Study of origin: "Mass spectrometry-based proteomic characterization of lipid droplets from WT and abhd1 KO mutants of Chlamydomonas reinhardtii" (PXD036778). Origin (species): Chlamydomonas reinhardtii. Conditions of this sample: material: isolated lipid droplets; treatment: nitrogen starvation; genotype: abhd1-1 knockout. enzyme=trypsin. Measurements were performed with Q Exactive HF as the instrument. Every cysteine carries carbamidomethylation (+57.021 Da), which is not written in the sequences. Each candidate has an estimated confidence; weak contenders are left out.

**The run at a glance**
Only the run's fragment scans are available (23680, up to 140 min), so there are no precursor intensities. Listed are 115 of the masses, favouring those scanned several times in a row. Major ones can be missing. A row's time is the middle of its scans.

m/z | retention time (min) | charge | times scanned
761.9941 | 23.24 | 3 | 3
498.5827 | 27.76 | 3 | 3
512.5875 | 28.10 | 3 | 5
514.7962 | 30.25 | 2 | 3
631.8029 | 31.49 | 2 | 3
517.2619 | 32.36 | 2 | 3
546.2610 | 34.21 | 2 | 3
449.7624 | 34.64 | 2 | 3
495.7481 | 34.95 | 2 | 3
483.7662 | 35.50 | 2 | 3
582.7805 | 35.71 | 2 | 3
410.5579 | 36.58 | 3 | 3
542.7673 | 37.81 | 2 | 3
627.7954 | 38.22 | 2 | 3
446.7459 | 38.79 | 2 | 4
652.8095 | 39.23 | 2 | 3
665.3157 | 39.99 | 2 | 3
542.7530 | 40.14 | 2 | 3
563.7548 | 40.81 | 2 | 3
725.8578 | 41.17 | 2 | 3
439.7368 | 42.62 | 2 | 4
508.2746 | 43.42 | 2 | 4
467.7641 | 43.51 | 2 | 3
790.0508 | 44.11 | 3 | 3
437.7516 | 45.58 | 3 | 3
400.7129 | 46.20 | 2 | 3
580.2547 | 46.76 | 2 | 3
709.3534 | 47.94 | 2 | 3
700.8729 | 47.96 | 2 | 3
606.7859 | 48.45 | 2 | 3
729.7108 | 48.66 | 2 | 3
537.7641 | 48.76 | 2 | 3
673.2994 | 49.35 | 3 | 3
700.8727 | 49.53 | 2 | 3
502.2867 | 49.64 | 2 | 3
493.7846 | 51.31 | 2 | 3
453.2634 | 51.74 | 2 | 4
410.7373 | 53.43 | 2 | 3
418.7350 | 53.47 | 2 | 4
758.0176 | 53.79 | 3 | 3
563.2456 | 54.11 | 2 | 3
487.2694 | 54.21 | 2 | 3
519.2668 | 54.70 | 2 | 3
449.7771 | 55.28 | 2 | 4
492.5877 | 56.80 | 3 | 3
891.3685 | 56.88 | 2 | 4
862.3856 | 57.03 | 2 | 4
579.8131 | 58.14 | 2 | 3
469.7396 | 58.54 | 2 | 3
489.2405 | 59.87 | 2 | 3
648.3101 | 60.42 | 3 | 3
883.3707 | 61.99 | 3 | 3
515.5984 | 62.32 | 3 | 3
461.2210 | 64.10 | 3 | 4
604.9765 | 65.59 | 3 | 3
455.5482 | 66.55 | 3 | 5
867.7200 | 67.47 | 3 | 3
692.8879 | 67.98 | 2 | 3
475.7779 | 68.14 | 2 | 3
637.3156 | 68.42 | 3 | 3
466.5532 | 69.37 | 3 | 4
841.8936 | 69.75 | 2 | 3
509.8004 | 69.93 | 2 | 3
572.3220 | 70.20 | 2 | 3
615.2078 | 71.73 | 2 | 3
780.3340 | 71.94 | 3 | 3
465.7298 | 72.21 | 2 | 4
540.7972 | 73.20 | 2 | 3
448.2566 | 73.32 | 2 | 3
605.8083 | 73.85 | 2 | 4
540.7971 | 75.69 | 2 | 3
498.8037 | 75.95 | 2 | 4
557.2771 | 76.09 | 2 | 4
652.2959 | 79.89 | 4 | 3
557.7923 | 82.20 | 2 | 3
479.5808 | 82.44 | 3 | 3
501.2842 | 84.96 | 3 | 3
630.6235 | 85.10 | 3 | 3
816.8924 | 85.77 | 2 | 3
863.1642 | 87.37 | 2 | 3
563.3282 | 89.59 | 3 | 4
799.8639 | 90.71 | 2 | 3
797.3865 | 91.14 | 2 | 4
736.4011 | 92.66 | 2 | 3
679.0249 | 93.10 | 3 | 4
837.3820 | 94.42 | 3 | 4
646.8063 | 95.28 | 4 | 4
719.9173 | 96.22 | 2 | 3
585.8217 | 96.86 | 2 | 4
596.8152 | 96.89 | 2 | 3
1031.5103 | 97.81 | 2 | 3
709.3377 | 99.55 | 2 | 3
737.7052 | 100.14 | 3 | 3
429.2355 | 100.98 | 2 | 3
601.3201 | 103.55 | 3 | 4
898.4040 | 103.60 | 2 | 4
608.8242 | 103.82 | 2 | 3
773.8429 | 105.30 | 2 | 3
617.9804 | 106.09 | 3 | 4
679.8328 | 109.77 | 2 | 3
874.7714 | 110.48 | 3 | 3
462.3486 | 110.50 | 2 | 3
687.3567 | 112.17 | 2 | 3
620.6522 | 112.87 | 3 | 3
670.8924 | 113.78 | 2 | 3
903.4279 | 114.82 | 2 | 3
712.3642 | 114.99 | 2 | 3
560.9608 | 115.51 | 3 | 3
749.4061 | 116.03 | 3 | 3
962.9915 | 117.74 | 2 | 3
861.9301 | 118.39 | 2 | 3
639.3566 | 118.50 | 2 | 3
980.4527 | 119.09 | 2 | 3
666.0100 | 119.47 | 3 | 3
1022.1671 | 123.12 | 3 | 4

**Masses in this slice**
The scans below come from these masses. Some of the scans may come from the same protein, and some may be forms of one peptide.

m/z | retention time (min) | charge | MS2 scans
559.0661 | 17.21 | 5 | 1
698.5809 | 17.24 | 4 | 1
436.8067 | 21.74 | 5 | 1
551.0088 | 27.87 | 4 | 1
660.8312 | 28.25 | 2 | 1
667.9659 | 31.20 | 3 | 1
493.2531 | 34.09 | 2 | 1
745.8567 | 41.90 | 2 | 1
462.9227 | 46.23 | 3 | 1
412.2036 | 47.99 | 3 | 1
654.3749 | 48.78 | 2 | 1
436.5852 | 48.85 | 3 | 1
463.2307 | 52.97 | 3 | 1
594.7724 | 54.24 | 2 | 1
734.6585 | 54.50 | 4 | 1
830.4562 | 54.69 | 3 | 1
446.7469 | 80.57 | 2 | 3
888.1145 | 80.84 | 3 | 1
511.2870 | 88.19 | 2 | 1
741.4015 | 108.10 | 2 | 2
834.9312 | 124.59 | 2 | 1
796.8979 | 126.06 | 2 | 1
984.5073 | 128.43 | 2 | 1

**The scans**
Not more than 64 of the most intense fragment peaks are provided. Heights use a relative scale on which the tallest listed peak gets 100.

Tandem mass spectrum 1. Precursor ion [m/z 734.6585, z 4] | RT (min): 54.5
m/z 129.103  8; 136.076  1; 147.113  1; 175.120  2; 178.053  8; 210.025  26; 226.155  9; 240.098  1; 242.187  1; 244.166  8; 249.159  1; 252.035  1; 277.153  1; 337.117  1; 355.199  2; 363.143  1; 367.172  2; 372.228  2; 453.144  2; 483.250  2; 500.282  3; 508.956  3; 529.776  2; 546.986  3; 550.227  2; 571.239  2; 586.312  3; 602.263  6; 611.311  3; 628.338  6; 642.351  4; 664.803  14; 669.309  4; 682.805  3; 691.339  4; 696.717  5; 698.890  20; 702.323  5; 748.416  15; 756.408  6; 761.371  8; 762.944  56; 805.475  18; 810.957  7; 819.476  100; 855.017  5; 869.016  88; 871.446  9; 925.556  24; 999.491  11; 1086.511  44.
Putative peptide: KLPKPEAAPRPPQGGIVLSENQQQQPK (very strong)
From: Uncharacterized protein (CHLRE_12g517400v5, A8J6A0)
Ions assigned:
m/z 129.103  8 y1-H2O; 136.076  1 unknown; 147.113  1 y1; 175.120  2 unknown; 178.053  8 unknown; 210.025  26 unknown; 226.155  9 y2-H2O; 240.098  1 unknown; 242.187  1 b2; 244.166  8 y2; 249.159  1 unknown; 252.035  1 unknown; 277.153  1 unknown; 337.117  1 unknown; 355.199  2 y3-NH3; 363.143  1 unknown; 367.172  2 unknown; 372.228  2 y3; 453.144  2 unknown; 483.250  2 y4-NH3; 500.282  3 y4; 508.956  3 b15+++; 529.776  2 unknown; 546.986  3 unknown; 550.227  2 unknown; 571.239  2 unknown; 586.312  3 unknown; 602.263  6 unknown; 611.311  3 y5-NH3; 628.338  6 y5; 642.351  4 unknown; 664.803  14 unknown; 669.309  4 unknown; 682.805  3 unknown; 691.339  4 unknown; 696.717  5 unknown; 698.890  20 unknown; 702.323  5 unknown; 748.416  15 y21+++; 756.408  6 y6; 761.371  8 unknown; 762.944  56 b15++; 805.475  18 unknown; 810.957  7 b16-NH3++; 819.476  100 b16++; 855.017  5 unknown; 869.016  88 b17++; 871.446  9 unknown; 925.556  24 b18++; 999.491  11 y8; 1086.511  44 y9.

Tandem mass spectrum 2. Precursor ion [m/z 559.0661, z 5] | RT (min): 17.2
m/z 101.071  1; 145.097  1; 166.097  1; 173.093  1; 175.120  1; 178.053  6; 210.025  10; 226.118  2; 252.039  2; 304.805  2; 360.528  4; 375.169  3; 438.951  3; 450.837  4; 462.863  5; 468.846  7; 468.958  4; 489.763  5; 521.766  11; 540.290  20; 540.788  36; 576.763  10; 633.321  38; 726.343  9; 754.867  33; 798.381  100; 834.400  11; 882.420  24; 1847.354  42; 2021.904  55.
Putative peptide: TAPGAPGSSSSQPASGGEGEPQEEKHRR (strong)
From: DOMON domain-containing protein (CHLRE_03g201300v5, A0A2K3DZF2)
Ions assigned:
m/z 101.071  1 imm Q; 145.097  1 a2; 166.097  1 unknown; 173.093  1 b2; 175.120  1 y1; 178.053  6 unknown; 210.025  10 unknown; 226.118  2 internal-QP; 252.039  2 unknown; 304.805  2 unknown; 360.528  4 y8+++; 375.169  3 unknown; 438.951  3 unknown; 450.837  4 unknown; 462.863  5 unknown; 468.846  7 unknown; 468.958  4 unknown; 489.763  5 unknown; 521.766  11 unknown; 540.290  20 y8++; 540.788  36 unknown; 576.763  10 unknown; 633.321  38 y10++; 726.343  9 b9; 754.867  33 y13++; 798.381  100 y14++; 834.400  11 unknown; 882.420  24 y16++; 1847.354  42 unknown; 2021.904  55 unknown.

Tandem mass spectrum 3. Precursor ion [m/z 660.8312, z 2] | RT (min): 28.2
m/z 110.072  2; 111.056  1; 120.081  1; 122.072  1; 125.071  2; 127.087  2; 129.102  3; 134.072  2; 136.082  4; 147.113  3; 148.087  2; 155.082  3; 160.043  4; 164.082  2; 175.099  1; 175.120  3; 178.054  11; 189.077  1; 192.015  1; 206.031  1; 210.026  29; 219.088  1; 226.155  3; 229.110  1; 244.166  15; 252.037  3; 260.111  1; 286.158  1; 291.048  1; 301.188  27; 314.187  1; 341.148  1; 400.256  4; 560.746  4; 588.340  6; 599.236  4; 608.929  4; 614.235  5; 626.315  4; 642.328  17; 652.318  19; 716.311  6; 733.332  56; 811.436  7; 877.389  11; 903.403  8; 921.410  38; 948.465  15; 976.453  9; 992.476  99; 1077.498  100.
Putative peptide: REANFDSTVGPK (strong)
From: Photosystem I reaction center subunit V, chloroplastic (PSAG, P14224)
Ions assigned:
m/z 110.072  2 unknown; 111.056  1 unknown; 120.081  1 imm F; 122.072  1 unknown; 125.071  2 unknown; 127.087  2 internal-GP-CO; 129.102  3 y1-H2O; 134.072  2 unknown; 136.082  4 unknown; 147.113  3 y1; 148.087  2 unknown; 155.082  3 internal-GP; 160.043  4 unknown; 164.082  2 unknown; 175.099  1 unknown; 175.120  3 unknown; 178.054  11 unknown; 189.077  1 unknown; 192.015  1 unknown; 206.031  1 unknown; 210.026  29 unknown; 219.088  1 unknown; 226.155  3 y2-H2O; 229.110  1 unknown; 244.166  15 y2; 252.037  3 unknown; 260.111  1 unknown; 286.158  1 y6-NH3++; 291.048  1 unknown; 301.188  27 y3; 314.187  1 unknown; 341.148  1 unknown; 400.256  4 y4; 560.746  4 unknown; 588.340  6 y6; 599.236  4 unknown; 608.929  4 unknown; 614.235  5 unknown; 626.315  4 unknown; 642.328  17 unknown; 652.318  19 p-NH3++; 716.311  6 unknown; 733.332  56 b6; 811.436  7 unknown; 877.389  11 unknown; 903.403  8 b8-H2O; 921.410  38 b8; 948.465  15 unknown; 976.453  9 unknown; 992.476  99 unknown; 1077.498  100 b10.

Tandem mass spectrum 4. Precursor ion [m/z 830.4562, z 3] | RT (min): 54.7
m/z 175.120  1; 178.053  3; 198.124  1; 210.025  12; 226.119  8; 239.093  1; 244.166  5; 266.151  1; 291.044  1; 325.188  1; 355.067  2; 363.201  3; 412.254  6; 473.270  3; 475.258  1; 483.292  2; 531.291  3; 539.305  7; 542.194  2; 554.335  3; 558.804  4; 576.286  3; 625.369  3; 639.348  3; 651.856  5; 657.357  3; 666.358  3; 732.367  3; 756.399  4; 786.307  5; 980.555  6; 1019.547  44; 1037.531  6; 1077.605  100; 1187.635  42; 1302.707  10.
Putative peptide: KASSVPSPPPAPAPQPVQQAAAPAPK (strong)
From: Gliding motility related CaM kinase (CHLRE_16g665364v5, Q6V8K6)
Ions assigned:
m/z 175.120  1 unknown; 178.053  3 unknown; 198.124  1 internal-PQ-CO; 210.025  12 unknown; 226.119  8 internal-PQ; 239.093  1 unknown; 244.166  5 y2; 266.151  1 internal-PPA; 291.044  1 unknown; 325.188  1 internal-QPV; 355.067  2 unknown; 363.201  3 internal-PPPA; 412.254  6 y4; 473.270  3 b5; 475.258  1 unknown; 483.292  2 y5; 531.291  3 internal-PPPAPA; 539.305  7 y11++; 542.194  2 unknown; 554.335  3 y6; 558.804  4 b12++; 576.286  3 unknown; 625.369  3 y7; 639.348  3 b7-H2O; 651.856  5 y13++; 657.357  3 b7; 666.358  3 unknown; 732.367  3 unknown; 756.399  4 unknown; 786.307  5 unknown; 980.555  6 y10; 1019.547  44 b11; 1037.531  6 unknown; 1077.605  100 y11; 1187.635  42 b13; 1302.707  10 y13.

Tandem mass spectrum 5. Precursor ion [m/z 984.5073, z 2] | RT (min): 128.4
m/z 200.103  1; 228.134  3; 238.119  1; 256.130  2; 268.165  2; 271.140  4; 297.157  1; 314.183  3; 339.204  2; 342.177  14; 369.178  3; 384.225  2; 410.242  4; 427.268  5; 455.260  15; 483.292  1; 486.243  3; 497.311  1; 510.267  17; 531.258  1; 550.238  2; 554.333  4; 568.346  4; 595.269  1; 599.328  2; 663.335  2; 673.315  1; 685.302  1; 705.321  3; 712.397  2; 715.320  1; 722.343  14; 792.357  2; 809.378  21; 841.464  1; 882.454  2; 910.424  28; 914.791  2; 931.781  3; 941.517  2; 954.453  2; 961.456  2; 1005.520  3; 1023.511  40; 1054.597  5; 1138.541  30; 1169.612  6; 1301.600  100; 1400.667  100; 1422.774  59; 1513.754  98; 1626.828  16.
Putative peptide: GAAAAIIVYDITSPDSFTR (very strong)
From: Uncharacterized protein (CHLRE_12g517400v5, A8J6A0)
Ions assigned:
m/z 200.103  1 b3; 228.134  3 unknown; 238.119  1 unknown; 256.130  2 unknown; 268.165  2 unknown; 271.140  4 b4; 297.157  1 unknown; 314.183  3 a5; 339.204  2 unknown; 342.177  14 b5; 369.178  3 unknown; 384.225  2 unknown; 410.242  4 unknown; 427.268  5 a6; 455.260  15 b6; 483.292  1 unknown; 486.243  3 unknown; 497.311  1 unknown; 510.267  17 y4; 531.258  1 unknown; 550.238  2 unknown; 554.333  4 unknown; 568.346  4 b7; 595.269  1 unknown; 599.328  2 unknown; 663.335  2 unknown; 673.315  1 unknown; 685.302  1 unknown; 705.321  3 y6-NH3; 712.397  2 unknown; 715.320  1 unknown; 722.343  14 y6; 792.357  2 y7-NH3; 809.378  21 y7; 841.464  1 unknown; 882.454  2 unknown; 910.424  28 y8; 914.791  2 unknown; 931.781  3 unknown; 941.517  2 unknown; 954.453  2 unknown; 961.456  2 unknown; 1005.520  3 unknown; 1023.511  40 y9; 1054.597  5 unknown; 1138.541  30 y10; 1169.612  6 unknown; 1301.600  100 y11; 1400.667  100 y12; 1422.774  59 unknown; 1513.754  98 y13; 1626.828  16 y14.

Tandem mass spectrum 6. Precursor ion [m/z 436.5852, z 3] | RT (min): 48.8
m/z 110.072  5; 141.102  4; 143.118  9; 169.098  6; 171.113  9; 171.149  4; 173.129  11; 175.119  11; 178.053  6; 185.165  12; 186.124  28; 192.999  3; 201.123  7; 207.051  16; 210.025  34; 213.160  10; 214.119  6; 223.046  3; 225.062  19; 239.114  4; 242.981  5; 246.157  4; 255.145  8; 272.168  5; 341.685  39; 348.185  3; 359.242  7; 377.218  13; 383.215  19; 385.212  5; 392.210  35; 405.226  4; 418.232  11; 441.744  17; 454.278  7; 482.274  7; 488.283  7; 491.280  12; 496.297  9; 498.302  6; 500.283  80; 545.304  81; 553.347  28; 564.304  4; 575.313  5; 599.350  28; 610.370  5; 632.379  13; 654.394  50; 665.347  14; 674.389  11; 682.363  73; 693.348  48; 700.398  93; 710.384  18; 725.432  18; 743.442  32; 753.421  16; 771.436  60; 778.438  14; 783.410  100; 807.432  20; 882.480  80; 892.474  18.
Putative peptide: NVLVVTHGEALR (very strong)
From: Phosphoglycerate mutase-like protein (CHLRE_03g165900v5, A0A2K3DWR3)
Ions assigned:
m/z 110.072  5 imm H; 141.102  4 unknown; 143.118  9 unknown; 169.098  6 unknown; 171.113  9 unknown; 171.149  4 unknown; 173.129  11 unknown; 175.119  11 y1; 178.053  6 unknown; 185.165  12 unknown; 186.124  28 a2; 192.999  3 unknown; 201.123  7 unknown; 207.051  16 unknown; 210.025  34 unknown; 213.160  10 unknown; 214.119  6 b2; 223.046  3 unknown; 225.062  19 unknown; 239.114  4 unknown; 242.981  5 unknown; 246.157  4 unknown; 255.145  8 unknown; 272.168  5 unknown; 341.685  39 y6++; 348.185  3 unknown; 359.242  7 y3; 377.218  13 unknown; 383.215  19 unknown; 385.212  5 unknown; 392.210  35 y7++; 405.226  4 unknown; 418.232  11 unknown; 441.744  17 y8++; 454.278  7 unknown; 482.274  7 y9-H2O++; 488.283  7 y4; 491.280  12 y9++; 496.297  9 unknown; 498.302  6 unknown; 500.283  80 unknown; 545.304  81 y5; 553.347  28 unknown; 564.304  4 unknown; 575.313  5 unknown; 599.350  28 unknown; 610.370  5 unknown; 632.379  13 unknown; 654.394  50 unknown; 665.347  14 unknown; 674.389  11 unknown; 682.363  73 y6; 693.348  48 unknown; 700.398  93 unknown; 710.384  18 unknown; 725.432  18 unknown; 743.442  32 unknown; 753.421  16 unknown; 771.436  60 unknown; 778.438  14 unknown; 783.410  100 y7; 807.432  20 unknown; 882.480  80 y8; 892.474  18 unknown.

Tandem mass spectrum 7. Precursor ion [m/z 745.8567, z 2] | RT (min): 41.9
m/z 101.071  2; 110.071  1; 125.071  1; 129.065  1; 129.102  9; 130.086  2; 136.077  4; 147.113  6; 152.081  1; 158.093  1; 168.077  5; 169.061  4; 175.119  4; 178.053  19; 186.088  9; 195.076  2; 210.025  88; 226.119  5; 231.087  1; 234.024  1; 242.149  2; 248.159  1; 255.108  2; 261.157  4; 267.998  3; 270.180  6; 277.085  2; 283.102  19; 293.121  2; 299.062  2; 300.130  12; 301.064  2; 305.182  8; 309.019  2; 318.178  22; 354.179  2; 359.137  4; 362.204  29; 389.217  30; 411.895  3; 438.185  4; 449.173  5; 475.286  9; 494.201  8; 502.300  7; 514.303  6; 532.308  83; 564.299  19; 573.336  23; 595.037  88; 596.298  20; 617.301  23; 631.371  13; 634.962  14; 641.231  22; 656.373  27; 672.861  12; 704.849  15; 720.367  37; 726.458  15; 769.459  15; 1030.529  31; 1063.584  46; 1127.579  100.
Putative peptide: QGNPNM(+15.99)IM(+15.99)ALAGNK (very strong)
From: Uncharacterized protein (CHLRE_12g517400v5, A8J6A0)
Ions assigned:
m/z 101.071  2 a1; 110.071  1 unknown; 125.071  1 unknown; 129.065  1 unknown; 129.102  9 y1-H2O; 130.086  2 y1-NH3; 136.077  4 unknown; 147.113  6 y1; 152.081  1 unknown; 158.093  1 a2; 168.077  5 b2-H2O; 169.061  4 b2-NH3; 175.119  4 unknown; 178.053  19 unknown; 186.088  9 b2; 195.076  2 unknown; 210.025  88 unknown; 226.119  5 unknown; 231.087  1 unknown; 234.024  1 unknown; 242.149  2 internal-LAG; 248.159  1 unknown; 255.108  2 unknown; 261.157  4 y2; 267.998  3 unknown; 270.180  6 unknown; 277.085  2 unknown; 283.102  19 b3-NH3; 293.121  2 unknown; 299.062  2 unknown; 300.130  12 b3; 301.064  2 unknown; 305.182  8 unknown; 309.019  2 unknown; 318.178  22 y3; 354.179  2 unknown; 359.137  4 internal-PNM(+15.99); 362.204  29 unknown; 389.217  30 y4; 411.895  3 unknown; 438.185  4 unknown; 449.173  5 unknown; 475.286  9 unknown; 494.201  8 b5-NH3; 502.300  7 y5; 514.303  6 unknown; 532.308  83 unknown; 564.299  19 y11-CH4SO++; 573.336  23 y6; 595.037  88 unknown; 596.298  20 y11++; 617.301  23 unknown; 631.371  13 unknown; 634.962  14 unknown; 641.231  22 b6-NH3; 656.373  27 y7-CH4SO; 672.861  12 unknown; 704.849  15 unknown; 720.367  37 y7; 726.458  15 unknown; 769.459  15 y8-CH4SO; 1030.529  31 unknown; 1063.584  46 unknown; 1127.579  100 unknown.

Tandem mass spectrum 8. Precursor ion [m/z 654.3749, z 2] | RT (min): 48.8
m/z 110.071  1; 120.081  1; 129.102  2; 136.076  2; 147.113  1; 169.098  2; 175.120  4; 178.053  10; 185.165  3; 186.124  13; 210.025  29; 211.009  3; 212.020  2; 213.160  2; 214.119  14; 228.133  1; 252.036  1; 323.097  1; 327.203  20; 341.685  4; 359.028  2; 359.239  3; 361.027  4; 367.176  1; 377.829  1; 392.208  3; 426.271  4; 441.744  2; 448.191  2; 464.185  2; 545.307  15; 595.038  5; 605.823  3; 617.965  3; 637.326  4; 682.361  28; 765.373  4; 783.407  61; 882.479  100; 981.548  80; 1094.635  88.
Same neutral mass as scan 6, at another charge and at about the same time. Recurring here: scan 6's y3, y5, y6, y6++, y7, y7++, y8 and y8++.
Putative peptide: NVLVVTHGEALR (very strong)
From: Phosphoglycerate mutase-like protein (CHLRE_03g165900v5, A0A2K3DWR3)
Ions assigned:
m/z 110.071  1 imm H; 120.081  1 unknown; 129.102  2 unknown; 136.076  2 unknown; 147.113  1 unknown; 169.098  2 unknown; 175.120  4 y1; 178.053  10 unknown; 185.165  3 internal-VL-CO; 186.124  13 a2; 210.025  29 unknown; 211.009  3 unknown; 212.020  2 unknown; 213.160  2 internal-VL; 214.119  14 b2; 228.133  1 unknown; 252.036  1 unknown; 323.097  1 unknown; 327.203  20 b3; 341.685  4 y6++; 359.028  2 unknown; 359.239  3 y3; 361.027  4 unknown; 367.176  1 unknown; 377.829  1 unknown; 392.208  3 y7++; 426.271  4 b4; 441.744  2 y8++; 448.191  2 unknown; 464.185  2 unknown; 545.307  15 y5; 595.038  5 unknown; 605.823  3 unknown; 617.965  3 unknown; 637.326  4 unknown; 682.361  28 y6; 765.373  4 unknown; 783.407  61 y7; 882.479  100 y8; 981.548  80 y9; 1094.635  88 y10.

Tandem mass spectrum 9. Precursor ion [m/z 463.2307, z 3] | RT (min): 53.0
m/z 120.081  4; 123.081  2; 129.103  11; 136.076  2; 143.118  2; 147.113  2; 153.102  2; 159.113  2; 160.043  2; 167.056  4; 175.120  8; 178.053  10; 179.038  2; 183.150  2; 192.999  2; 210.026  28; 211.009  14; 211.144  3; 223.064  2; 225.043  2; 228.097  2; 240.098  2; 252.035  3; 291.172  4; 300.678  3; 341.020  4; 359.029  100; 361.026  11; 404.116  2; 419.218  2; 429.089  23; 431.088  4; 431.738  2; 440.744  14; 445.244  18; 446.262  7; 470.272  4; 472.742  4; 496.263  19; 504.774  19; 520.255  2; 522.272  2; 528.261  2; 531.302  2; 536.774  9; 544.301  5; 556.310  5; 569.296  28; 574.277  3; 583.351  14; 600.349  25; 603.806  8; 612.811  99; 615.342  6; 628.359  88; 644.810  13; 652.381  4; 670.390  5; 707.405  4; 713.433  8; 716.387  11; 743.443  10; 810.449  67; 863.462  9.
Putative peptide: VSEQFTAM(+15.99)FRR (weak)
From: Tubulin beta-1/beta-2 chain (TUBB1, P04690), if the peptide is right
Ions assigned:
m/z 120.081  4 imm F; 123.081  2 unknown; 129.103  11 unknown; 136.076  2 unknown; 143.118  2 unknown; 147.113  2 unknown; 153.102  2 unknown; 159.113  2 a2; 160.043  2 unknown; 167.056  4 unknown; 175.120  8 y1; 178.053  10 unknown; 179.038  2 unknown; 183.150  2 unknown; 192.999  2 unknown; 210.026  28 unknown; 211.009  14 unknown; 211.144  3 unknown; 223.064  2 unknown; 225.043  2 unknown; 228.097  2 unknown; 240.098  2 unknown; 252.035  3 unknown; 291.172  4 unknown; 300.678  3 unknown; 341.020  4 unknown; 359.029  100 unknown; 361.026  11 unknown; 404.116  2 unknown; 419.218  2 unknown; 429.089  23 unknown; 431.088  4 unknown; 431.738  2 unknown; 440.744  14 y7-CH4SO++; 445.244  18 unknown; 446.262  7 unknown; 470.272  4 unknown; 472.742  4 y7++; 496.263  19 unknown; 504.774  19 y8-CH4SO++; 520.255  2 unknown; 522.272  2 unknown; 528.261  2 y8-NH3++; 531.302  2 unknown; 536.774  9 y8++; 544.301  5 unknown; 556.310  5 unknown; 569.296  28 unknown; 574.277  3 unknown; 583.351  14 unknown; 600.349  25 unknown; 603.806  8 unknown; 612.811  99 y10-CH4SO++; 615.342  6 unknown; 628.359  88 unknown; 644.810  13 y10++; 652.381  4 unknown; 670.390  5 unknown; 707.405  4 unknown; 713.433  8 unknown; 716.387  11 unknown; 743.443  10 unknown; 810.449  67 unknown; 863.462  9 unknown.

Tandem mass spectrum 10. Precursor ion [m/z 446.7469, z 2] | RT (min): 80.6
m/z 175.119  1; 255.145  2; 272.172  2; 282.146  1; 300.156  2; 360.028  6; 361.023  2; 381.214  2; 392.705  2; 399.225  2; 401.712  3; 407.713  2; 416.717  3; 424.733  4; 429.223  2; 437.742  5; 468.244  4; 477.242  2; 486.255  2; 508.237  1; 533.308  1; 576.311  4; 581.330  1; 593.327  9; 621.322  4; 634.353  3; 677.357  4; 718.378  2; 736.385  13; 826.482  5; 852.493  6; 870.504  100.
Putative peptide: EPSPPLPR (very weak)
From: LysM domain-containing protein (CHLRE_04g227800v5, A0A2K3DUS5), if the peptide is right
Ions assigned:
m/z 175.119  1 y1; 255.145  2 y2-NH3; 272.172  2 y2; 282.146  1 unknown; 300.156  2 unknown; 360.028  6 unknown; 361.023  2 unknown; 381.214  2 unknown; 392.705  2 unknown; 399.225  2 unknown; 401.712  3 unknown; 407.713  2 unknown; 416.717  3 unknown; 424.733  4 unknown; 429.223  2 unknown; 437.742  5 p-H2O++; 468.244  4 unknown; 477.242  2 unknown; 486.255  2 unknown; 508.237  1 b5; 533.308  1 unknown; 576.311  4 unknown; 581.330  1 unknown; 593.327  9 a6; 621.322  4 b6; 634.353  3 unknown; 677.357  4 unknown; 718.378  2 b7; 736.385  13 unknown; 826.482  5 unknown; 852.493  6 unknown; 870.504  100 unknown.

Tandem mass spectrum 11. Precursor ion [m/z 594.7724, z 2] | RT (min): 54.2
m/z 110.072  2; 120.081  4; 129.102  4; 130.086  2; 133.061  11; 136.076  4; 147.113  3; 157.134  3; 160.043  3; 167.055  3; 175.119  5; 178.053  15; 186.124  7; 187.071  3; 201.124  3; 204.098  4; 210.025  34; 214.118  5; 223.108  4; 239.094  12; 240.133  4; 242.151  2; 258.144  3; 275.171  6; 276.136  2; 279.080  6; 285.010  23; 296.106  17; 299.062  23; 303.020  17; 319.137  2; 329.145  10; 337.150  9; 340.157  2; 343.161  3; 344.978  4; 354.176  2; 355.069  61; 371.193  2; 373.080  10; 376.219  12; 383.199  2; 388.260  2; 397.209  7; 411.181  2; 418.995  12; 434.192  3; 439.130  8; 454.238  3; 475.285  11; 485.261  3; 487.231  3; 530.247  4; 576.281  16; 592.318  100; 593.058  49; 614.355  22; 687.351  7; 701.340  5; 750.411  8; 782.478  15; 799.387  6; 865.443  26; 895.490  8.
Putative peptide: CYDFQVTGAK (very strong)
From: Protein kinase domain-containing protein (CHLRE_09g393650v5, A0A2K3DDD0)
Ions assigned:
m/z 110.072  2 unknown; 120.081  4 imm F; 129.102  4 y1-H2O; 130.086  2 y1-NH3; 133.061  11 unknown; 136.076  4 imm Y; 147.113  3 y1; 157.134  3 unknown; 160.043  3 unknown; 167.055  3 unknown; 175.119  5 unknown; 178.053  15 unknown; 186.124  7 unknown; 187.071  3 unknown; 201.124  3 y2-NH3; 204.098  4 unknown; 210.025  34 unknown; 214.118  5 unknown; 223.108  4 unknown; 239.094  12 unknown; 240.133  4 unknown; 242.151  2 unknown; 258.144  3 y3-NH3; 275.171  6 y3; 276.136  2 unknown; 279.080  6 unknown; 285.010  23 unknown; 296.106  17 a2; 299.062  23 unknown; 303.020  17 unknown; 319.137  2 unknown; 329.145  10 unknown; 337.150  9 unknown; 340.157  2 unknown; 343.161  3 unknown; 344.978  4 unknown; 354.176  2 unknown; 355.069  61 unknown; 371.193  2 unknown; 373.080  10 unknown; 376.219  12 y4; 383.199  2 unknown; 388.260  2 unknown; 397.209  7 unknown; 411.181  2 unknown; 418.995  12 unknown; 434.192  3 unknown; 439.130  8 b3; 454.238  3 unknown; 475.285  11 y5; 485.261  3 unknown; 487.231  3 unknown; 530.247  4 unknown; 576.281  16 unknown; 592.318  100 unknown; 593.058  49 unknown; 614.355  22 unknown; 687.351  7 unknown; 701.340  5 unknown; 750.411  8 y7; 782.478  15 unknown; 799.387  6 unknown; 865.443  26 y8; 895.490  8 unknown.

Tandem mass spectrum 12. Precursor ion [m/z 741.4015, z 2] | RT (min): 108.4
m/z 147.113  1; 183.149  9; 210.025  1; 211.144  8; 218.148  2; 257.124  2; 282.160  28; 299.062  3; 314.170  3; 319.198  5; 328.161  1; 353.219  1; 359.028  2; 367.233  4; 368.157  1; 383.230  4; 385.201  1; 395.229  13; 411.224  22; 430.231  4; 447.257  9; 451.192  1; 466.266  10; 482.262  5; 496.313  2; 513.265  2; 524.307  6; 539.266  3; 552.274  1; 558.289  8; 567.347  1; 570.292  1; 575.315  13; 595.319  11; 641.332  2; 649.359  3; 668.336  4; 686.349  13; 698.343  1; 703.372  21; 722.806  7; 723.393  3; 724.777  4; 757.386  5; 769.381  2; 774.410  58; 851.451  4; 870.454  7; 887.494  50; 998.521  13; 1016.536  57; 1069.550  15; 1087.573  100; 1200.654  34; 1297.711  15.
Putative peptide: (+42.01)-AAPLAELAQQQTAK (very strong)
From: Uncharacterized protein (CHLRE_12g517400v5, A8J6A0)
Ions assigned:
m/z 147.113  1 y1; 183.149  9 internal-PL-CO; 210.025  1 unknown; 211.144  8 internal-PL; 218.148  2 y2; 257.124  2 internal-QQ; 282.160  28 unknown; 299.062  3 unknown; 314.170  3 internal-LAE; 319.198  5 y3; 328.161  1 internal-AQQ; 353.219  1 internal-APLA; 359.028  2 unknown; 367.233  4 a4; 368.157  1 unknown; 383.230  4 unknown; 385.201  1 unknown; 395.229  13 b4; 411.224  22 internal-PLAE; 430.231  4 y4-NH3; 447.257  9 y4; 451.192  1 unknown; 466.266  10 b5; 482.262  5 unknown; 496.313  2 unknown; 513.265  2 unknown; 524.307  6 internal-PLAEL; 539.266  3 unknown; 552.274  1 unknown; 558.289  8 y5-NH3; 567.347  1 unknown; 570.292  1 unknown; 575.315  13 y5; 595.319  11 unknown; 641.332  2 unknown; 649.359  3 y12++; 668.336  4 unknown; 686.349  13 y6-NH3; 698.343  1 unknown; 703.372  21 y6; 722.806  7 unknown; 723.393  3 unknown; 724.777  4 unknown; 757.386  5 y7-NH3; 769.381  2 unknown; 774.410  58 y7; 851.451  4 unknown; 870.454  7 unknown; 887.494  50 y8; 998.521  13 y9-H2O; 1016.536  57 y9; 1069.550  15 unknown; 1087.573  100 y10; 1200.654  34 y11; 1297.711  15 y12.

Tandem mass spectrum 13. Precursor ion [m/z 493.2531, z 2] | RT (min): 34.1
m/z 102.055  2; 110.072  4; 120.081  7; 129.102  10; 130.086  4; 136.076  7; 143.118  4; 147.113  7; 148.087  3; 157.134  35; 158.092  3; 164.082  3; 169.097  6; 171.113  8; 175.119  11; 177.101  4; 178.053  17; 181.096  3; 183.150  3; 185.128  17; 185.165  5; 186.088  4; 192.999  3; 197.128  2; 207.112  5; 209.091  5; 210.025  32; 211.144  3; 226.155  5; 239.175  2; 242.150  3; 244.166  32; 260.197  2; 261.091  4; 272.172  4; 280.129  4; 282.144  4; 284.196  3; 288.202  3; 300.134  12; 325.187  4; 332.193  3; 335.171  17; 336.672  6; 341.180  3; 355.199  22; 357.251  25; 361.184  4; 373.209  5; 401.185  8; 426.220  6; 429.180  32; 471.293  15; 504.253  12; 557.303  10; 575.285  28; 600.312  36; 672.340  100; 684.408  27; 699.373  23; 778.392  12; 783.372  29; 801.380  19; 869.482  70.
Putative peptide: AIEPAMEPK (very strong)
From: Gliding motility related CaM kinase (CHLRE_16g665364v5, Q6V8K6)
Ions assigned:
m/z 102.055  2 imm E; 110.072  4 unknown; 120.081  7 unknown; 129.102  10 y1-H2O; 130.086  4 y1-NH3; 136.076  7 unknown; 143.118  4 unknown; 147.113  7 y1; 148.087  3 unknown; 157.134  35 a2; 158.092  3 unknown; 164.082  3 unknown; 169.097  6 unknown; 171.113  8 unknown; 175.119  11 unknown; 177.101  4 unknown; 178.053  17 unknown; 181.096  3 unknown; 183.150  3 unknown; 185.128  17 b2; 185.165  5 unknown; 186.088  4 unknown; 192.999  3 unknown; 197.128  2 unknown; 207.112  5 unknown; 209.091  5 unknown; 210.025  32 unknown; 211.144  3 unknown; 226.155  5 y2-H2O; 239.175  2 unknown; 242.150  3 unknown; 244.166  32 y2; 260.197  2 unknown; 261.091  4 unknown; 272.172  4 unknown; 280.129  4 unknown; 282.144  4 unknown; 284.196  3 unknown; 288.202  3 unknown; 300.134  12 unknown; 325.187  4 unknown; 332.193  3 unknown; 335.171  17 unknown; 336.672  6 y6++; 341.180  3 unknown; 355.199  22 y3-H2O; 357.251  25 unknown; 361.184  4 unknown; 373.209  5 y3; 401.185  8 unknown; 426.220  6 unknown; 429.180  32 internal-EPAM; 471.293  15 unknown; 504.253  12 y4; 557.303  10 unknown; 575.285  28 y5; 600.312  36 unknown; 672.340  100 y6; 684.408  27 unknown; 699.373  23 unknown; 778.392  12 unknown; 783.372  29 y7-H2O; 801.380  19 y7; 869.482  70 unknown.
Probable second peptide in the scan: IGQNVNPIK [z=2] - b2 171.113, y2 260.197, y3 357.251, y4 471.293, y6 684.408, y8 869.482

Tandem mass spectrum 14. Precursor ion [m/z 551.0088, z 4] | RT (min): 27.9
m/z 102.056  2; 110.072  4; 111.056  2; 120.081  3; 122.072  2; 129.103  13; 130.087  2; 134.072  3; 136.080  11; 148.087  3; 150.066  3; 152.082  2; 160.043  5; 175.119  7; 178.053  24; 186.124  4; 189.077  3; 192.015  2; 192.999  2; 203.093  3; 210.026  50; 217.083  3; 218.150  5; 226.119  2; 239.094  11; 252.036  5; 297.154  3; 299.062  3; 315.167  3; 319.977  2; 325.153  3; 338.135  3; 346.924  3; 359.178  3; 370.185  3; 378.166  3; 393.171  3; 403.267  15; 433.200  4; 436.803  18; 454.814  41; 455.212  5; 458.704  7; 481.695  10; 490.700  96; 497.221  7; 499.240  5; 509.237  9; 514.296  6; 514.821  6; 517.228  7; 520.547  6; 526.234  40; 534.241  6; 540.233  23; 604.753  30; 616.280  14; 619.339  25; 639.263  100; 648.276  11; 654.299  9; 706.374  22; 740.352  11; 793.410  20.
Putative peptide: (+42.01)-AQTHHTM(+15.99)DVESLSSSEGKAK (strong)
From: GPR1/FUN34/yaaH family protein (CHLRE_17g702900v5, A0A2K3CP17)
Ions assigned:
m/z 102.056  2 imm E; 110.072  4 imm H; 111.056  2 unknown; 120.081  3 unknown; 122.072  2 unknown; 129.103  13 y1-H2O; 130.087  2 y1-NH3; 134.072  3 unknown; 136.080  11 unknown; 148.087  3 unknown; 150.066  3 unknown; 152.082  2 unknown; 160.043  5 unknown; 175.119  7 unknown; 178.053  24 unknown; 186.124  4 internal-GK; 189.077  3 unknown; 192.015  2 unknown; 192.999  2 unknown; 203.093  3 unknown; 210.026  50 unknown; 217.083  3 internal-ES; 218.150  5 y2; 226.119  2 unknown; 239.094  11 unknown; 252.036  5 unknown; 297.154  3 unknown; 299.062  3 unknown; 315.167  3 a3; 319.977  2 unknown; 325.153  3 b3-H2O; 338.135  3 unknown; 346.924  3 unknown; 359.178  3 unknown; 370.185  3 unknown; 378.166  3 unknown; 393.171  3 unknown; 403.267  15 y4; 433.200  4 unknown; 436.803  18 unknown; 454.814  41 unknown; 455.212  5 unknown; 458.704  7 unknown; 481.695  10 b8-H2O++; 490.700  96 b8++; 497.221  7 unknown; 499.240  5 unknown; 509.237  9 unknown; 514.296  6 y5-H2O; 514.821  6 unknown; 517.228  7 unknown; 520.547  6 unknown; 526.234  40 unknown; 534.241  6 unknown; 540.233  23 b9++; 604.753  30 b10++; 616.280  14 unknown; 619.339  25 y6; 639.263  100 b11-H2O++; 648.276  11 b11++; 654.299  9 unknown; 706.374  22 y7; 740.352  11 unknown; 793.410  20 y8.

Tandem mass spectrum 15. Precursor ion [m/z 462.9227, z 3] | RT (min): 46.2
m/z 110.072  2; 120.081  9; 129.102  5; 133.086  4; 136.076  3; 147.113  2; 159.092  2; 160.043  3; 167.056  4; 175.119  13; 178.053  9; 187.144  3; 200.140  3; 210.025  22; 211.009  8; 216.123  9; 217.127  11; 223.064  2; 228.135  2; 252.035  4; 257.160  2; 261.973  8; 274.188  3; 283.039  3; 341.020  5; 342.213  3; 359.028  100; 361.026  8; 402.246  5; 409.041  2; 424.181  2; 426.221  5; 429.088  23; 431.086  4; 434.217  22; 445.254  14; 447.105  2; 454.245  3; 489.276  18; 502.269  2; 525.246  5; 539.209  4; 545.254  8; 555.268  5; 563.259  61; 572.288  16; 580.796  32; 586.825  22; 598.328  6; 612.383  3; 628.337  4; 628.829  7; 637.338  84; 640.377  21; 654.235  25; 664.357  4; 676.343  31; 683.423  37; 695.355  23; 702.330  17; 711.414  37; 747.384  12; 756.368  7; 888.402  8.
Putative peptide: ILREQALECVR (very strong)
From: Putative NADH:ubiquinone oxidoreductase 17.8 kDa subunit (CHLRE_12g555150v5, Q6V505)
Ions assigned:
m/z 110.072  2 unknown; 120.081  9 unknown; 129.102  5 unknown; 133.086  4 unknown; 136.076  3 unknown; 147.113  2 unknown; 159.092  2 unknown; 160.043  3 unknown; 167.056  4 unknown; 175.119  13 y1; 178.053  9 unknown; 187.144  3 unknown; 200.140  3 unknown; 210.025  22 unknown; 211.009  8 unknown; 216.123  9 unknown; 217.127  11 unknown; 223.064  2 unknown; 228.135  2 unknown; 252.035  4 unknown; 257.160  2 y2-NH3; 261.973  8 unknown; 274.188  3 y2; 283.039  3 unknown; 341.020  5 unknown; 342.213  3 unknown; 359.028  100 unknown; 361.026  8 unknown; 402.246  5 unknown; 409.041  2 unknown; 424.181  2 unknown; 426.221  5 unknown; 429.088  23 unknown; 431.086  4 unknown; 434.217  22 y3; 445.254  14 unknown; 447.105  2 unknown; 454.245  3 unknown; 489.276  18 unknown; 502.269  2 unknown; 525.246  5 unknown; 539.209  4 unknown; 545.254  8 y4-H2O; 555.268  5 unknown; 563.259  61 y4; 572.288  16 y9-NH3++; 580.796  32 y9++; 586.825  22 unknown; 598.328  6 unknown; 612.383  3 a5; 628.337  4 y10-H2O++; 628.829  7 y10-NH3++; 637.338  84 y10++; 640.377  21 b5; 654.235  25 unknown; 664.357  4 unknown; 676.343  31 y5; 683.423  37 a6; 695.355  23 unknown; 702.330  17 unknown; 711.414  37 b6; 747.384  12 y6; 756.368  7 unknown; 888.402  8 unknown.

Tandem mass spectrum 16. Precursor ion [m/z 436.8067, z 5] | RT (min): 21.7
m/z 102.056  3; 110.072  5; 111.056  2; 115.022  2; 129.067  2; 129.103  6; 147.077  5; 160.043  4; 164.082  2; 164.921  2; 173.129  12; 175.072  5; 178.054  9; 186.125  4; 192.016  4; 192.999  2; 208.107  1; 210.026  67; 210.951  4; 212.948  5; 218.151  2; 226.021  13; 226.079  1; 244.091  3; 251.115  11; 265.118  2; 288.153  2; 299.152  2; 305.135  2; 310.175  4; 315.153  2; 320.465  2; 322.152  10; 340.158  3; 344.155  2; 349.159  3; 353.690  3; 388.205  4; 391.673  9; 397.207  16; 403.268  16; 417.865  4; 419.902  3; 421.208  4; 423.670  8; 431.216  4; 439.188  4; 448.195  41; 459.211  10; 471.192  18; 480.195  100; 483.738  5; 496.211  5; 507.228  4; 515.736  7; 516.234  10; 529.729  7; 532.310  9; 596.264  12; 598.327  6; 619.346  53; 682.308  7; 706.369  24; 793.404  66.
Putative peptide: (+42.01)-AHAHHTM(+15.99)DVESLSSSEGKAK (very strong)
From: GPR1/FUN34/yaaH family protein (CHLRE_17g702950v5, A0A2K3CP19)
Ions assigned:
m/z 102.056  3 imm E; 110.072  5 imm H; 111.056  2 unknown; 115.022  2 unknown; 129.067  2 unknown; 129.103  6 y1-H2O; 147.077  5 internal-SS-CO; 160.043  4 unknown; 164.082  2 unknown; 164.921  2 unknown; 173.129  12 unknown; 175.072  5 internal-SS; 178.054  9 unknown; 186.125  4 internal-GK; 192.016  4 unknown; 192.999  2 unknown; 208.107  1 unknown; 210.026  67 unknown; 210.951  4 unknown; 212.948  5 unknown; 218.151  2 y2; 226.021  13 unknown; 226.079  1 unknown; 244.091  3 unknown; 251.115  11 b2; 265.118  2 unknown; 288.153  2 unknown; 299.152  2 unknown; 305.135  2 unknown; 310.175  4 y6++; 315.153  2 unknown; 320.465  2 b8+++; 322.152  10 b3; 340.158  3 b6-H2O++; 344.155  2 unknown; 349.159  3 b6++; 353.690  3 y7++; 388.205  4 y8-H2O++; 391.673  9 unknown; 397.207  16 y8++; 403.268  16 y4; 417.865  4 unknown; 419.902  3 unknown; 421.208  4 unknown; 423.670  8 unknown; 431.216  4 a4; 439.188  4 unknown; 448.195  41 unknown; 459.211  10 b4; 471.192  18 b8-H2O++; 480.195  100 b8++; 483.738  5 unknown; 496.211  5 unknown; 507.228  4 unknown; 515.736  7 unknown; 516.234  10 unknown; 529.729  7 b9++; 532.310  9 y5; 596.264  12 b5; 598.327  6 unknown; 619.346  53 y6; 682.308  7 unknown; 706.369  24 y7; 793.404  66 y8.

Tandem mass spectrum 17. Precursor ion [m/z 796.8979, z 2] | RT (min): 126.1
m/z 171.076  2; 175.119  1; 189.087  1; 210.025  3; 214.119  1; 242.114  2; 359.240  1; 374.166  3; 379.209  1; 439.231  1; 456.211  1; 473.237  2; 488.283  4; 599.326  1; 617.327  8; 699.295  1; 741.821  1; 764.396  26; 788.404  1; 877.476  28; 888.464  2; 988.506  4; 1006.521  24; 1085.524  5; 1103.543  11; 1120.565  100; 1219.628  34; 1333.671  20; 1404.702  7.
Putative peptide: TSANVNELFEEIAR (very strong)
From: Uncharacterized protein (CHLRE_12g517400v5, A8J6A0)
Ions assigned:
m/z 171.076  2 b2-H2O; 175.119  1 y1; 189.087  1 b2; 210.025  3 unknown; 214.119  1 internal-NV; 242.114  2 b3-H2O; 359.240  1 y3; 374.166  3 b4; 379.209  1 unknown; 439.231  1 unknown; 456.211  1 b5-NH3; 473.237  2 b5; 488.283  4 y4; 599.326  1 unknown; 617.327  8 y5; 699.295  1 b7-NH3; 741.821  1 unknown; 764.396  26 y6; 788.404  1 unknown; 877.476  28 y7; 888.464  2 unknown; 988.506  4 y8-H2O; 1006.521  24 y8; 1085.524  5 unknown; 1103.543  11 y9-NH3; 1120.565  100 y9; 1219.628  34 y10; 1333.671  20 y11; 1404.702  7 y12.

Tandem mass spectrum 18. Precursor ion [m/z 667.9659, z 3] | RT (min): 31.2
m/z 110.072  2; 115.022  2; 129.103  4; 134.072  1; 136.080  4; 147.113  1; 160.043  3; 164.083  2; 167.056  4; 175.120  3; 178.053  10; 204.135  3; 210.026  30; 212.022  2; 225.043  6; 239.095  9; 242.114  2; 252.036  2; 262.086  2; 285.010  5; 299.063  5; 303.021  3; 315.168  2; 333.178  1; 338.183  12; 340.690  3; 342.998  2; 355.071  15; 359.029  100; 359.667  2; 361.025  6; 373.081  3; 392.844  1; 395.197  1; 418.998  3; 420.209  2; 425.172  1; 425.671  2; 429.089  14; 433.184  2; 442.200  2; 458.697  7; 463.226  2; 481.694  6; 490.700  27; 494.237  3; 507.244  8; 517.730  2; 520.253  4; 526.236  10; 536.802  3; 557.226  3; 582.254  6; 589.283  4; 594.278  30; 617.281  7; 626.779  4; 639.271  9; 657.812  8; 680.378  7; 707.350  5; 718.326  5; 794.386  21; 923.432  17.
Compared with scan 14, the neutral mass is about 199.13 Da lighter. The peaks in common include that scan's b8++. Shifted by that mass: scan 14's y4 to 204.135 (y2 here), y6 to 420.209 (y4 here), y7 to 507.244 (y5 here), y8 to 594.278 (y6 here).
Putative peptide: (+42.01)-AQTHHTM(+15.99)DVESLSSSEGK (very strong)
From: GPR1/FUN34/yaaH family protein (CHLRE_17g702900v5, A0A2K3CP17)
Ions assigned:
m/z 110.072  2 imm H; 115.022  2 unknown; 129.103  4 y1-H2O; 134.072  1 unknown; 136.080  4 unknown; 147.113  1 y1; 160.043  3 unknown; 164.083  2 unknown; 167.056  4 unknown; 175.120  3 unknown; 178.053  10 unknown; 204.135  3 y2; 210.026  30 unknown; 212.022  2 unknown; 225.043  6 unknown; 239.095  9 unknown; 242.114  2 b2; 252.036  2 unknown; 262.086  2 unknown; 285.010  5 unknown; 299.063  5 unknown; 303.021  3 unknown; 315.168  2 a3; 333.178  1 y3; 338.183  12 unknown; 340.690  3 unknown; 342.998  2 unknown; 355.071  15 unknown; 359.029  100 unknown; 359.667  2 b6++; 361.025  6 unknown; 373.081  3 unknown; 392.844  1 unknown; 395.197  1 unknown; 418.998  3 unknown; 420.209  2 y4; 425.172  1 unknown; 425.671  2 unknown; 429.089  14 unknown; 433.184  2 b7++; 442.200  2 unknown; 458.697  7 unknown; 463.226  2 unknown; 481.694  6 b8-H2O++; 490.700  27 b8++; 494.237  3 unknown; 507.244  8 y5; 517.730  2 unknown; 520.253  4 unknown; 526.236  10 unknown; 536.802  3 unknown; 557.226  3 unknown; 582.254  6 unknown; 589.283  4 a5; 594.278  30 y6; 617.281  7 b5; 626.779  4 unknown; 639.271  9 b11-H2O++; 657.812  8 unknown; 680.378  7 unknown; 707.350  5 y7; 718.326  5 b6; 794.386  21 y8; 923.432  17 y9.

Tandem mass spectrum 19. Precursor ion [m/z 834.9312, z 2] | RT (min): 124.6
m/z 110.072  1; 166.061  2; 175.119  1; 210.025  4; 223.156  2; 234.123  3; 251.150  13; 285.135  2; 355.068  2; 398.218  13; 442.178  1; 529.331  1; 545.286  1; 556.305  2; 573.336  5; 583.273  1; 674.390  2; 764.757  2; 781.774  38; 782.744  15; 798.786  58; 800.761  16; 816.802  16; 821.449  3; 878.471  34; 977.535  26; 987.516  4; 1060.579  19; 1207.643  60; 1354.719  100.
Putative peptide: LHFFM(+15.99)VGFTPLTSR (very strong)
From: Tubulin beta-1/beta-2 chain (TUBB1, P04690)
Ions assigned:
m/z 110.072  1 imm H; 166.061  2 unknown; 175.119  1 y1; 210.025  4 unknown; 223.156  2 a2; 234.123  3 unknown; 251.150  13 b2; 285.135  2 unknown; 355.068  2 unknown; 398.218  13 b3; 442.178  1 internal-FFM(+15.99); 529.331  1 unknown; 545.286  1 b4; 556.305  2 y5-NH3; 573.336  5 y5; 583.273  1 unknown; 674.390  2 y6; 764.757  2 unknown; 781.774  38 unknown; 782.744  15 unknown; 798.786  58 unknown; 800.761  16 unknown; 816.802  16 unknown; 821.449  3 y7; 878.471  34 y8; 977.535  26 y9; 987.516  4 unknown; 1060.579  19 y10-CH4SO; 1207.643  60 y11-CH4SO; 1354.719  100 y12-CH4SO.

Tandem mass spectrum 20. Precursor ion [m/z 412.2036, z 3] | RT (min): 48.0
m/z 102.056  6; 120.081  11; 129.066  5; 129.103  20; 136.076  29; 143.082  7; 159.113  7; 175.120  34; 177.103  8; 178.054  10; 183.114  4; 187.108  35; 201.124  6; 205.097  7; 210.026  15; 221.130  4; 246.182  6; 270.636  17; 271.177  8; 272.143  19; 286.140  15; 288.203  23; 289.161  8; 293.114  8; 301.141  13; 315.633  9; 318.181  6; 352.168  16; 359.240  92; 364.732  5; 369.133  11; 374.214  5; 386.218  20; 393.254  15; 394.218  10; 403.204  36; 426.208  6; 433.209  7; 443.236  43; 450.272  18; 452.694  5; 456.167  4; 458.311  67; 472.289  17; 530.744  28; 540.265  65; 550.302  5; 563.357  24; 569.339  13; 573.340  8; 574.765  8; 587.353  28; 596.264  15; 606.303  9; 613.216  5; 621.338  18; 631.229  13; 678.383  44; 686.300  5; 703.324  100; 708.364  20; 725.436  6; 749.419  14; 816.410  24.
Putative peptide: DVGFIYHNNR (very strong)
From: Putative NADH:ubiquinone oxidoreductase 17.8 kDa subunit (CHLRE_12g555150v5, Q6V505)
Ions assigned:
m/z 102.056  6 unknown; 120.081  11 imm F; 129.066  5 unknown; 129.103  20 unknown; 136.076  29 imm Y; 143.082  7 unknown; 159.113  7 unknown; 175.120  34 y1; 177.103  8 unknown; 178.054  10 unknown; 183.114  4 unknown; 187.108  35 a2; 201.124  6 unknown; 205.097  7 unknown; 210.026  15 unknown; 221.130  4 unknown; 246.182  6 unknown; 270.636  17 y4++; 271.177  8 unknown; 272.143  19 unknown; 286.140  15 unknown; 288.203  23 unknown; 289.161  8 y2; 293.114  8 unknown; 301.141  13 unknown; 315.633  9 unknown; 318.181  6 internal-GFI; 352.168  16 y5++; 359.240  92 unknown; 364.732  5 unknown; 369.133  11 unknown; 374.214  5 unknown; 386.218  20 unknown; 393.254  15 unknown; 394.218  10 unknown; 403.204  36 y3; 426.208  6 unknown; 433.209  7 unknown; 443.236  43 unknown; 450.272  18 unknown; 452.694  5 unknown; 456.167  4 unknown; 458.311  67 unknown; 472.289  17 unknown; 530.744  28 b9++; 540.265  65 y4; 550.302  5 unknown; 563.357  24 unknown; 569.339  13 unknown; 573.340  8 unknown; 574.765  8 unknown; 587.353  28 unknown; 596.264  15 unknown; 606.303  9 unknown; 613.216  5 unknown; 621.338  18 unknown; 631.229  13 unknown; 678.383  44 unknown; 686.300  5 y5-NH3; 703.324  100 y5; 708.364  20 unknown; 725.436  6 unknown; 749.419  14 unknown; 816.410  24 y6.
Probable second peptide in the scan: AADIGFVK [z=2] - b2 143.082, y2 246.182, y4 450.272, y5 563.357, y6 678.383, y7 749.419

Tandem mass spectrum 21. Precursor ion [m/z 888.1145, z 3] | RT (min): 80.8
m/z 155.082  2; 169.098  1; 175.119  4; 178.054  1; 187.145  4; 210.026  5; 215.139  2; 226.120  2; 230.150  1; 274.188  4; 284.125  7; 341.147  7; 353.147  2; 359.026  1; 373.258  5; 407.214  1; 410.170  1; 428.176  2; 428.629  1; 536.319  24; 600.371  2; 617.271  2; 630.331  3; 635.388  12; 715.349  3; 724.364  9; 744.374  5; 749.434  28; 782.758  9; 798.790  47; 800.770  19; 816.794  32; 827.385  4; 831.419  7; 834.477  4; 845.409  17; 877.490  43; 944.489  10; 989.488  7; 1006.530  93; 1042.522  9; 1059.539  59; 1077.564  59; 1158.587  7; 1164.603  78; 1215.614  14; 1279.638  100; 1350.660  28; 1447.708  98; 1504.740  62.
Putative peptide: TLTKGENSIDVGPADSAEQNVYVVR (very strong)
From: Phosphoglycerate mutase-like protein (CHLRE_03g165900v5, A0A2K3DWR3)
Ions assigned:
m/z 155.082  2 internal-GP; 169.098  1 internal-PA; 175.119  4 y1; 178.054  1 unknown; 187.145  4 a2; 210.026  5 unknown; 215.139  2 b2; 226.120  2 internal-GPA; 230.150  1 internal-TK; 274.188  4 y2; 284.125  7 internal-PAD; 341.147  7 internal-GPAD; 353.147  2 unknown; 359.026  1 unknown; 373.258  5 y3; 407.214  1 b8-H2O++; 410.170  1 unknown; 428.176  2 unknown; 428.629  1 unknown; 536.319  24 y4; 600.371  2 unknown; 617.271  2 unknown; 630.331  3 unknown; 635.388  12 y5; 715.349  3 y13-H2O++; 724.364  9 y13++; 744.374  5 b7; 749.434  28 y6; 782.758  9 unknown; 798.790  47 unknown; 800.770  19 unknown; 816.794  32 unknown; 827.385  4 unknown; 831.419  7 b8; 834.477  4 unknown; 845.409  17 unknown; 877.490  43 y7; 944.489  10 b9; 989.488  7 y8-NH3; 1006.530  93 y8; 1042.522  9 b10-NH3; 1059.539  59 b10; 1077.564  59 y9; 1158.587  7 b11; 1164.603  78 y10; 1215.614  14 b12; 1279.638  100 y11; 1350.660  28 y12; 1447.708  98 y13; 1504.740  62 y14.

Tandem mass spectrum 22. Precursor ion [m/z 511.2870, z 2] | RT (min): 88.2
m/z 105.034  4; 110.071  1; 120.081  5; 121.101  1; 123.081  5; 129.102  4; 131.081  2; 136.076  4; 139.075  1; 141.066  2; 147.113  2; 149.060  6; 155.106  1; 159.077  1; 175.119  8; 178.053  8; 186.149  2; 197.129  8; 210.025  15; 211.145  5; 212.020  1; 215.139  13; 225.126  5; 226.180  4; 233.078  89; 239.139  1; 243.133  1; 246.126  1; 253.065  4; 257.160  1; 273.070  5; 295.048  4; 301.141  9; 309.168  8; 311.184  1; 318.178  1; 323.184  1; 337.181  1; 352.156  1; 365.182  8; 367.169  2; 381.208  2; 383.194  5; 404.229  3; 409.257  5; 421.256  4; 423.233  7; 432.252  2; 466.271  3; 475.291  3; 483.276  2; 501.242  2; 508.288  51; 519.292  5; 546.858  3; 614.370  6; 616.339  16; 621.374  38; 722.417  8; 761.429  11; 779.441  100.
Putative peptide: ELGTLSFVR (very strong)
From: Carboxypeptidase (CHLRE_06g279400v5, A8J1Y2)
Ions assigned:
m/z 105.034  4 unknown; 110.071  1 unknown; 120.081  5 imm F; 121.101  1 unknown; 123.081  5 unknown; 129.102  4 unknown; 131.081  2 internal-GT-CO; 136.076  4 unknown; 139.075  1 unknown; 141.066  2 internal-GT-H2O; 147.113  2 unknown; 149.060  6 unknown; 155.106  1 unknown; 159.077  1 internal-GT; 175.119  8 y1; 178.053  8 unknown; 186.149  2 unknown; 197.129  8 unknown; 210.025  15 unknown; 211.145  5 unknown; 212.020  1 unknown; 215.139  13 a2; 225.126  5 b2-H2O; 226.180  4 unknown; 233.078  89 unknown; 239.139  1 unknown; 243.133  1 b2; 246.126  1 unknown; 253.065  4 unknown; 257.160  1 y2-NH3; 273.070  5 unknown; 295.048  4 unknown; 301.141  9 unknown; 309.168  8 unknown; 311.184  1 y5++; 318.178  1 unknown; 323.184  1 unknown; 337.181  1 unknown; 352.156  1 unknown; 365.182  8 unknown; 367.169  2 unknown; 381.208  2 unknown; 383.194  5 b4-H2O; 404.229  3 y3-NH3; 409.257  5 unknown; 421.256  4 y3; 423.233  7 unknown; 432.252  2 unknown; 466.271  3 unknown; 475.291  3 unknown; 483.276  2 unknown; 501.242  2 unknown; 508.288  51 y4; 519.292  5 unknown; 546.858  3 unknown; 614.370  6 unknown; 616.339  16 unknown; 621.374  38 y5; 722.417  8 y6; 761.429  11 y7-H2O; 779.441  100 y7.

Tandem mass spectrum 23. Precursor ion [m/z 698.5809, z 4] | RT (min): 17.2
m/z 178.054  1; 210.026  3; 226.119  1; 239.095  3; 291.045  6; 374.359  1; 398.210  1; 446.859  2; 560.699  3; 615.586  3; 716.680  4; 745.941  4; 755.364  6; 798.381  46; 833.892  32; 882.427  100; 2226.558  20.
Putative peptide: TAPGAPGSSSSQPASGGEGEPQEEKHRR (weak)
From: DOMON domain-containing protein (CHLRE_03g201300v5, A0A2K3DZF2), if the peptide is right
Ions assigned:
m/z 178.054  1 unknown; 210.026  3 unknown; 226.119  1 internal-QP; 239.095  3 unknown; 291.045  6 unknown; 374.359  1 unknown; 398.210  1 b5; 446.859  2 unknown; 560.699  3 unknown; 615.586  3 unknown; 716.680  4 unknown; 745.941  4 unknown; 755.364  6 unknown; 798.381  46 y14++; 833.892  32 y15++; 882.427  100 y16++; 2226.558  20 unknown.

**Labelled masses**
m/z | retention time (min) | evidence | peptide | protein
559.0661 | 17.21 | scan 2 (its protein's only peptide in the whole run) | TAPGAPGSSSSQPASGGEGEPQEEKHRR | DOMON domain-containing protein (A0A2K3DZF2) (rests on one peptide)
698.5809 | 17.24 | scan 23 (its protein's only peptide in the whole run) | TAPGAPGSSSSQPASGGEGEPQEEKHRR (uncertain) | DOMON domain-containing protein (A0A2K3DZF2), if the peptide is right (rests on one peptide)
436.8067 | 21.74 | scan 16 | (+42.01)-AHAHHTM(+15.99)DVESLSSSEGKAK | GPR1/FUN34/yaaH family protein (A0A2K3CP19)
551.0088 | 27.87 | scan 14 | (+42.01)-AQTHHTM(+15.99)DVESLSSSEGKAK | GPR1/FUN34/yaaH family protein (A0A2K3CP17)
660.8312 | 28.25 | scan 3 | REANFDSTVGPK | PSAG
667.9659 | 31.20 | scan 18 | (+42.01)-AQTHHTM(+15.99)DVESLSSSEGK | GPR1/FUN34/yaaH family protein (A0A2K3CP17)
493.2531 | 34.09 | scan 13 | AIEPAMEPK | Gliding motility related CaM kinase (Q6V8K6)
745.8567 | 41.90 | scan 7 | QGNPNM(+15.99)IM(+15.99)ALAGNK | Uncharacterized protein (A8J6A0)
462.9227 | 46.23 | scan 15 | ILREQALECVR | Putative NADH:ubiquinone oxidoreductase 17.8 kDa subunit (Q6V505)
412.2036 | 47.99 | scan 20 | DVGFIYHNNR | Putative NADH:ubiquinone oxidoreductase 17.8 kDa subunit (Q6V505)
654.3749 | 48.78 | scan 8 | NVLVVTHGEALR | Phosphoglycerate mutase-like protein (A0A2K3DWR3)
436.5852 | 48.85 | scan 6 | NVLVVTHGEALR | Phosphoglycerate mutase-like protein (A0A2K3DWR3)
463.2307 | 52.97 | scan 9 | VSEQFTAM(+15.99)FRR (uncertain) | TUBB1, if the peptide is right
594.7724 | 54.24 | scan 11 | CYDFQVTGAK | Protein kinase domain-containing protein (A0A2K3DDD0)
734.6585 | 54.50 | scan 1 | KLPKPEAAPRPPQGGIVLSENQQQQPK | Uncharacterized protein (A8J6A0)
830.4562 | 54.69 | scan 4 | KASSVPSPPPAPAPQPVQQAAAPAPK | Gliding motility related CaM kinase (Q6V8K6)
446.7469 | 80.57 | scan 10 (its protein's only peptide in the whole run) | EPSPPLPR (only a guess) | LysM domain-containing protein (A0A2K3DUS5), if the peptide is right (rests on one peptide)
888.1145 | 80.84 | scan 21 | TLTKGENSIDVGPADSAEQNVYVVR | Phosphoglycerate mutase-like protein (A0A2K3DWR3)
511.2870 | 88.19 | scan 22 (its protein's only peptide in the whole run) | ELGTLSFVR | Carboxypeptidase (A8J1Y2) (rests on one peptide)
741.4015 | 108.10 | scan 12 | (+42.01)-AAPLAELAQQQTAK | Uncharacterized protein (A8J6A0)
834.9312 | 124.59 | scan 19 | LHFFM(+15.99)VGFTPLTSR | TUBB1
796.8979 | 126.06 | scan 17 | TSANVNELFEEIAR | Uncharacterized protein (A8J6A0)
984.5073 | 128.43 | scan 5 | GAAAAIIVYDITSPDSFTR | Uncharacterized protein (A8J6A0)

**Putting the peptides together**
- Scans 1, 5, 7, 12 and 17: 5 peptides of Uncharacterized protein (CHLRE_12g517400v5, A8J6A0). These scans cover residues 2-15, 83-101, 112-125 and 157-197 of its 202 residues.
- Scans 4 and 13: 2 peptides of Gliding motility related CaM kinase (CHLRE_16g665364v5, Q6V8K6). These scans cover residues 16-41 and 138-146 of its 465 residues.
- Scans 6, 8 and 21: 2 peptides of Phosphoglycerate mutase-like protein (CHLRE_03g165900v5, A0A2K3DWR3). These scans cover residues 36-60 and 231-242 of its 304 residues.
- Scans 14 and 18: 2 peptides of GPR1/FUN34/yaaH family protein (CHLRE_17g702900v5, A0A2K3CP17). These scans cover residues 2-21 of its 222 residues.
- Scans 15 and 20: 2 peptides of Putative NADH:ubiquinone oxidoreductase 17.8 kDa subunit (CHLRE_12g555150v5, Q6V505). These scans cover residues 71-81 and 118-127 of its 155 residues.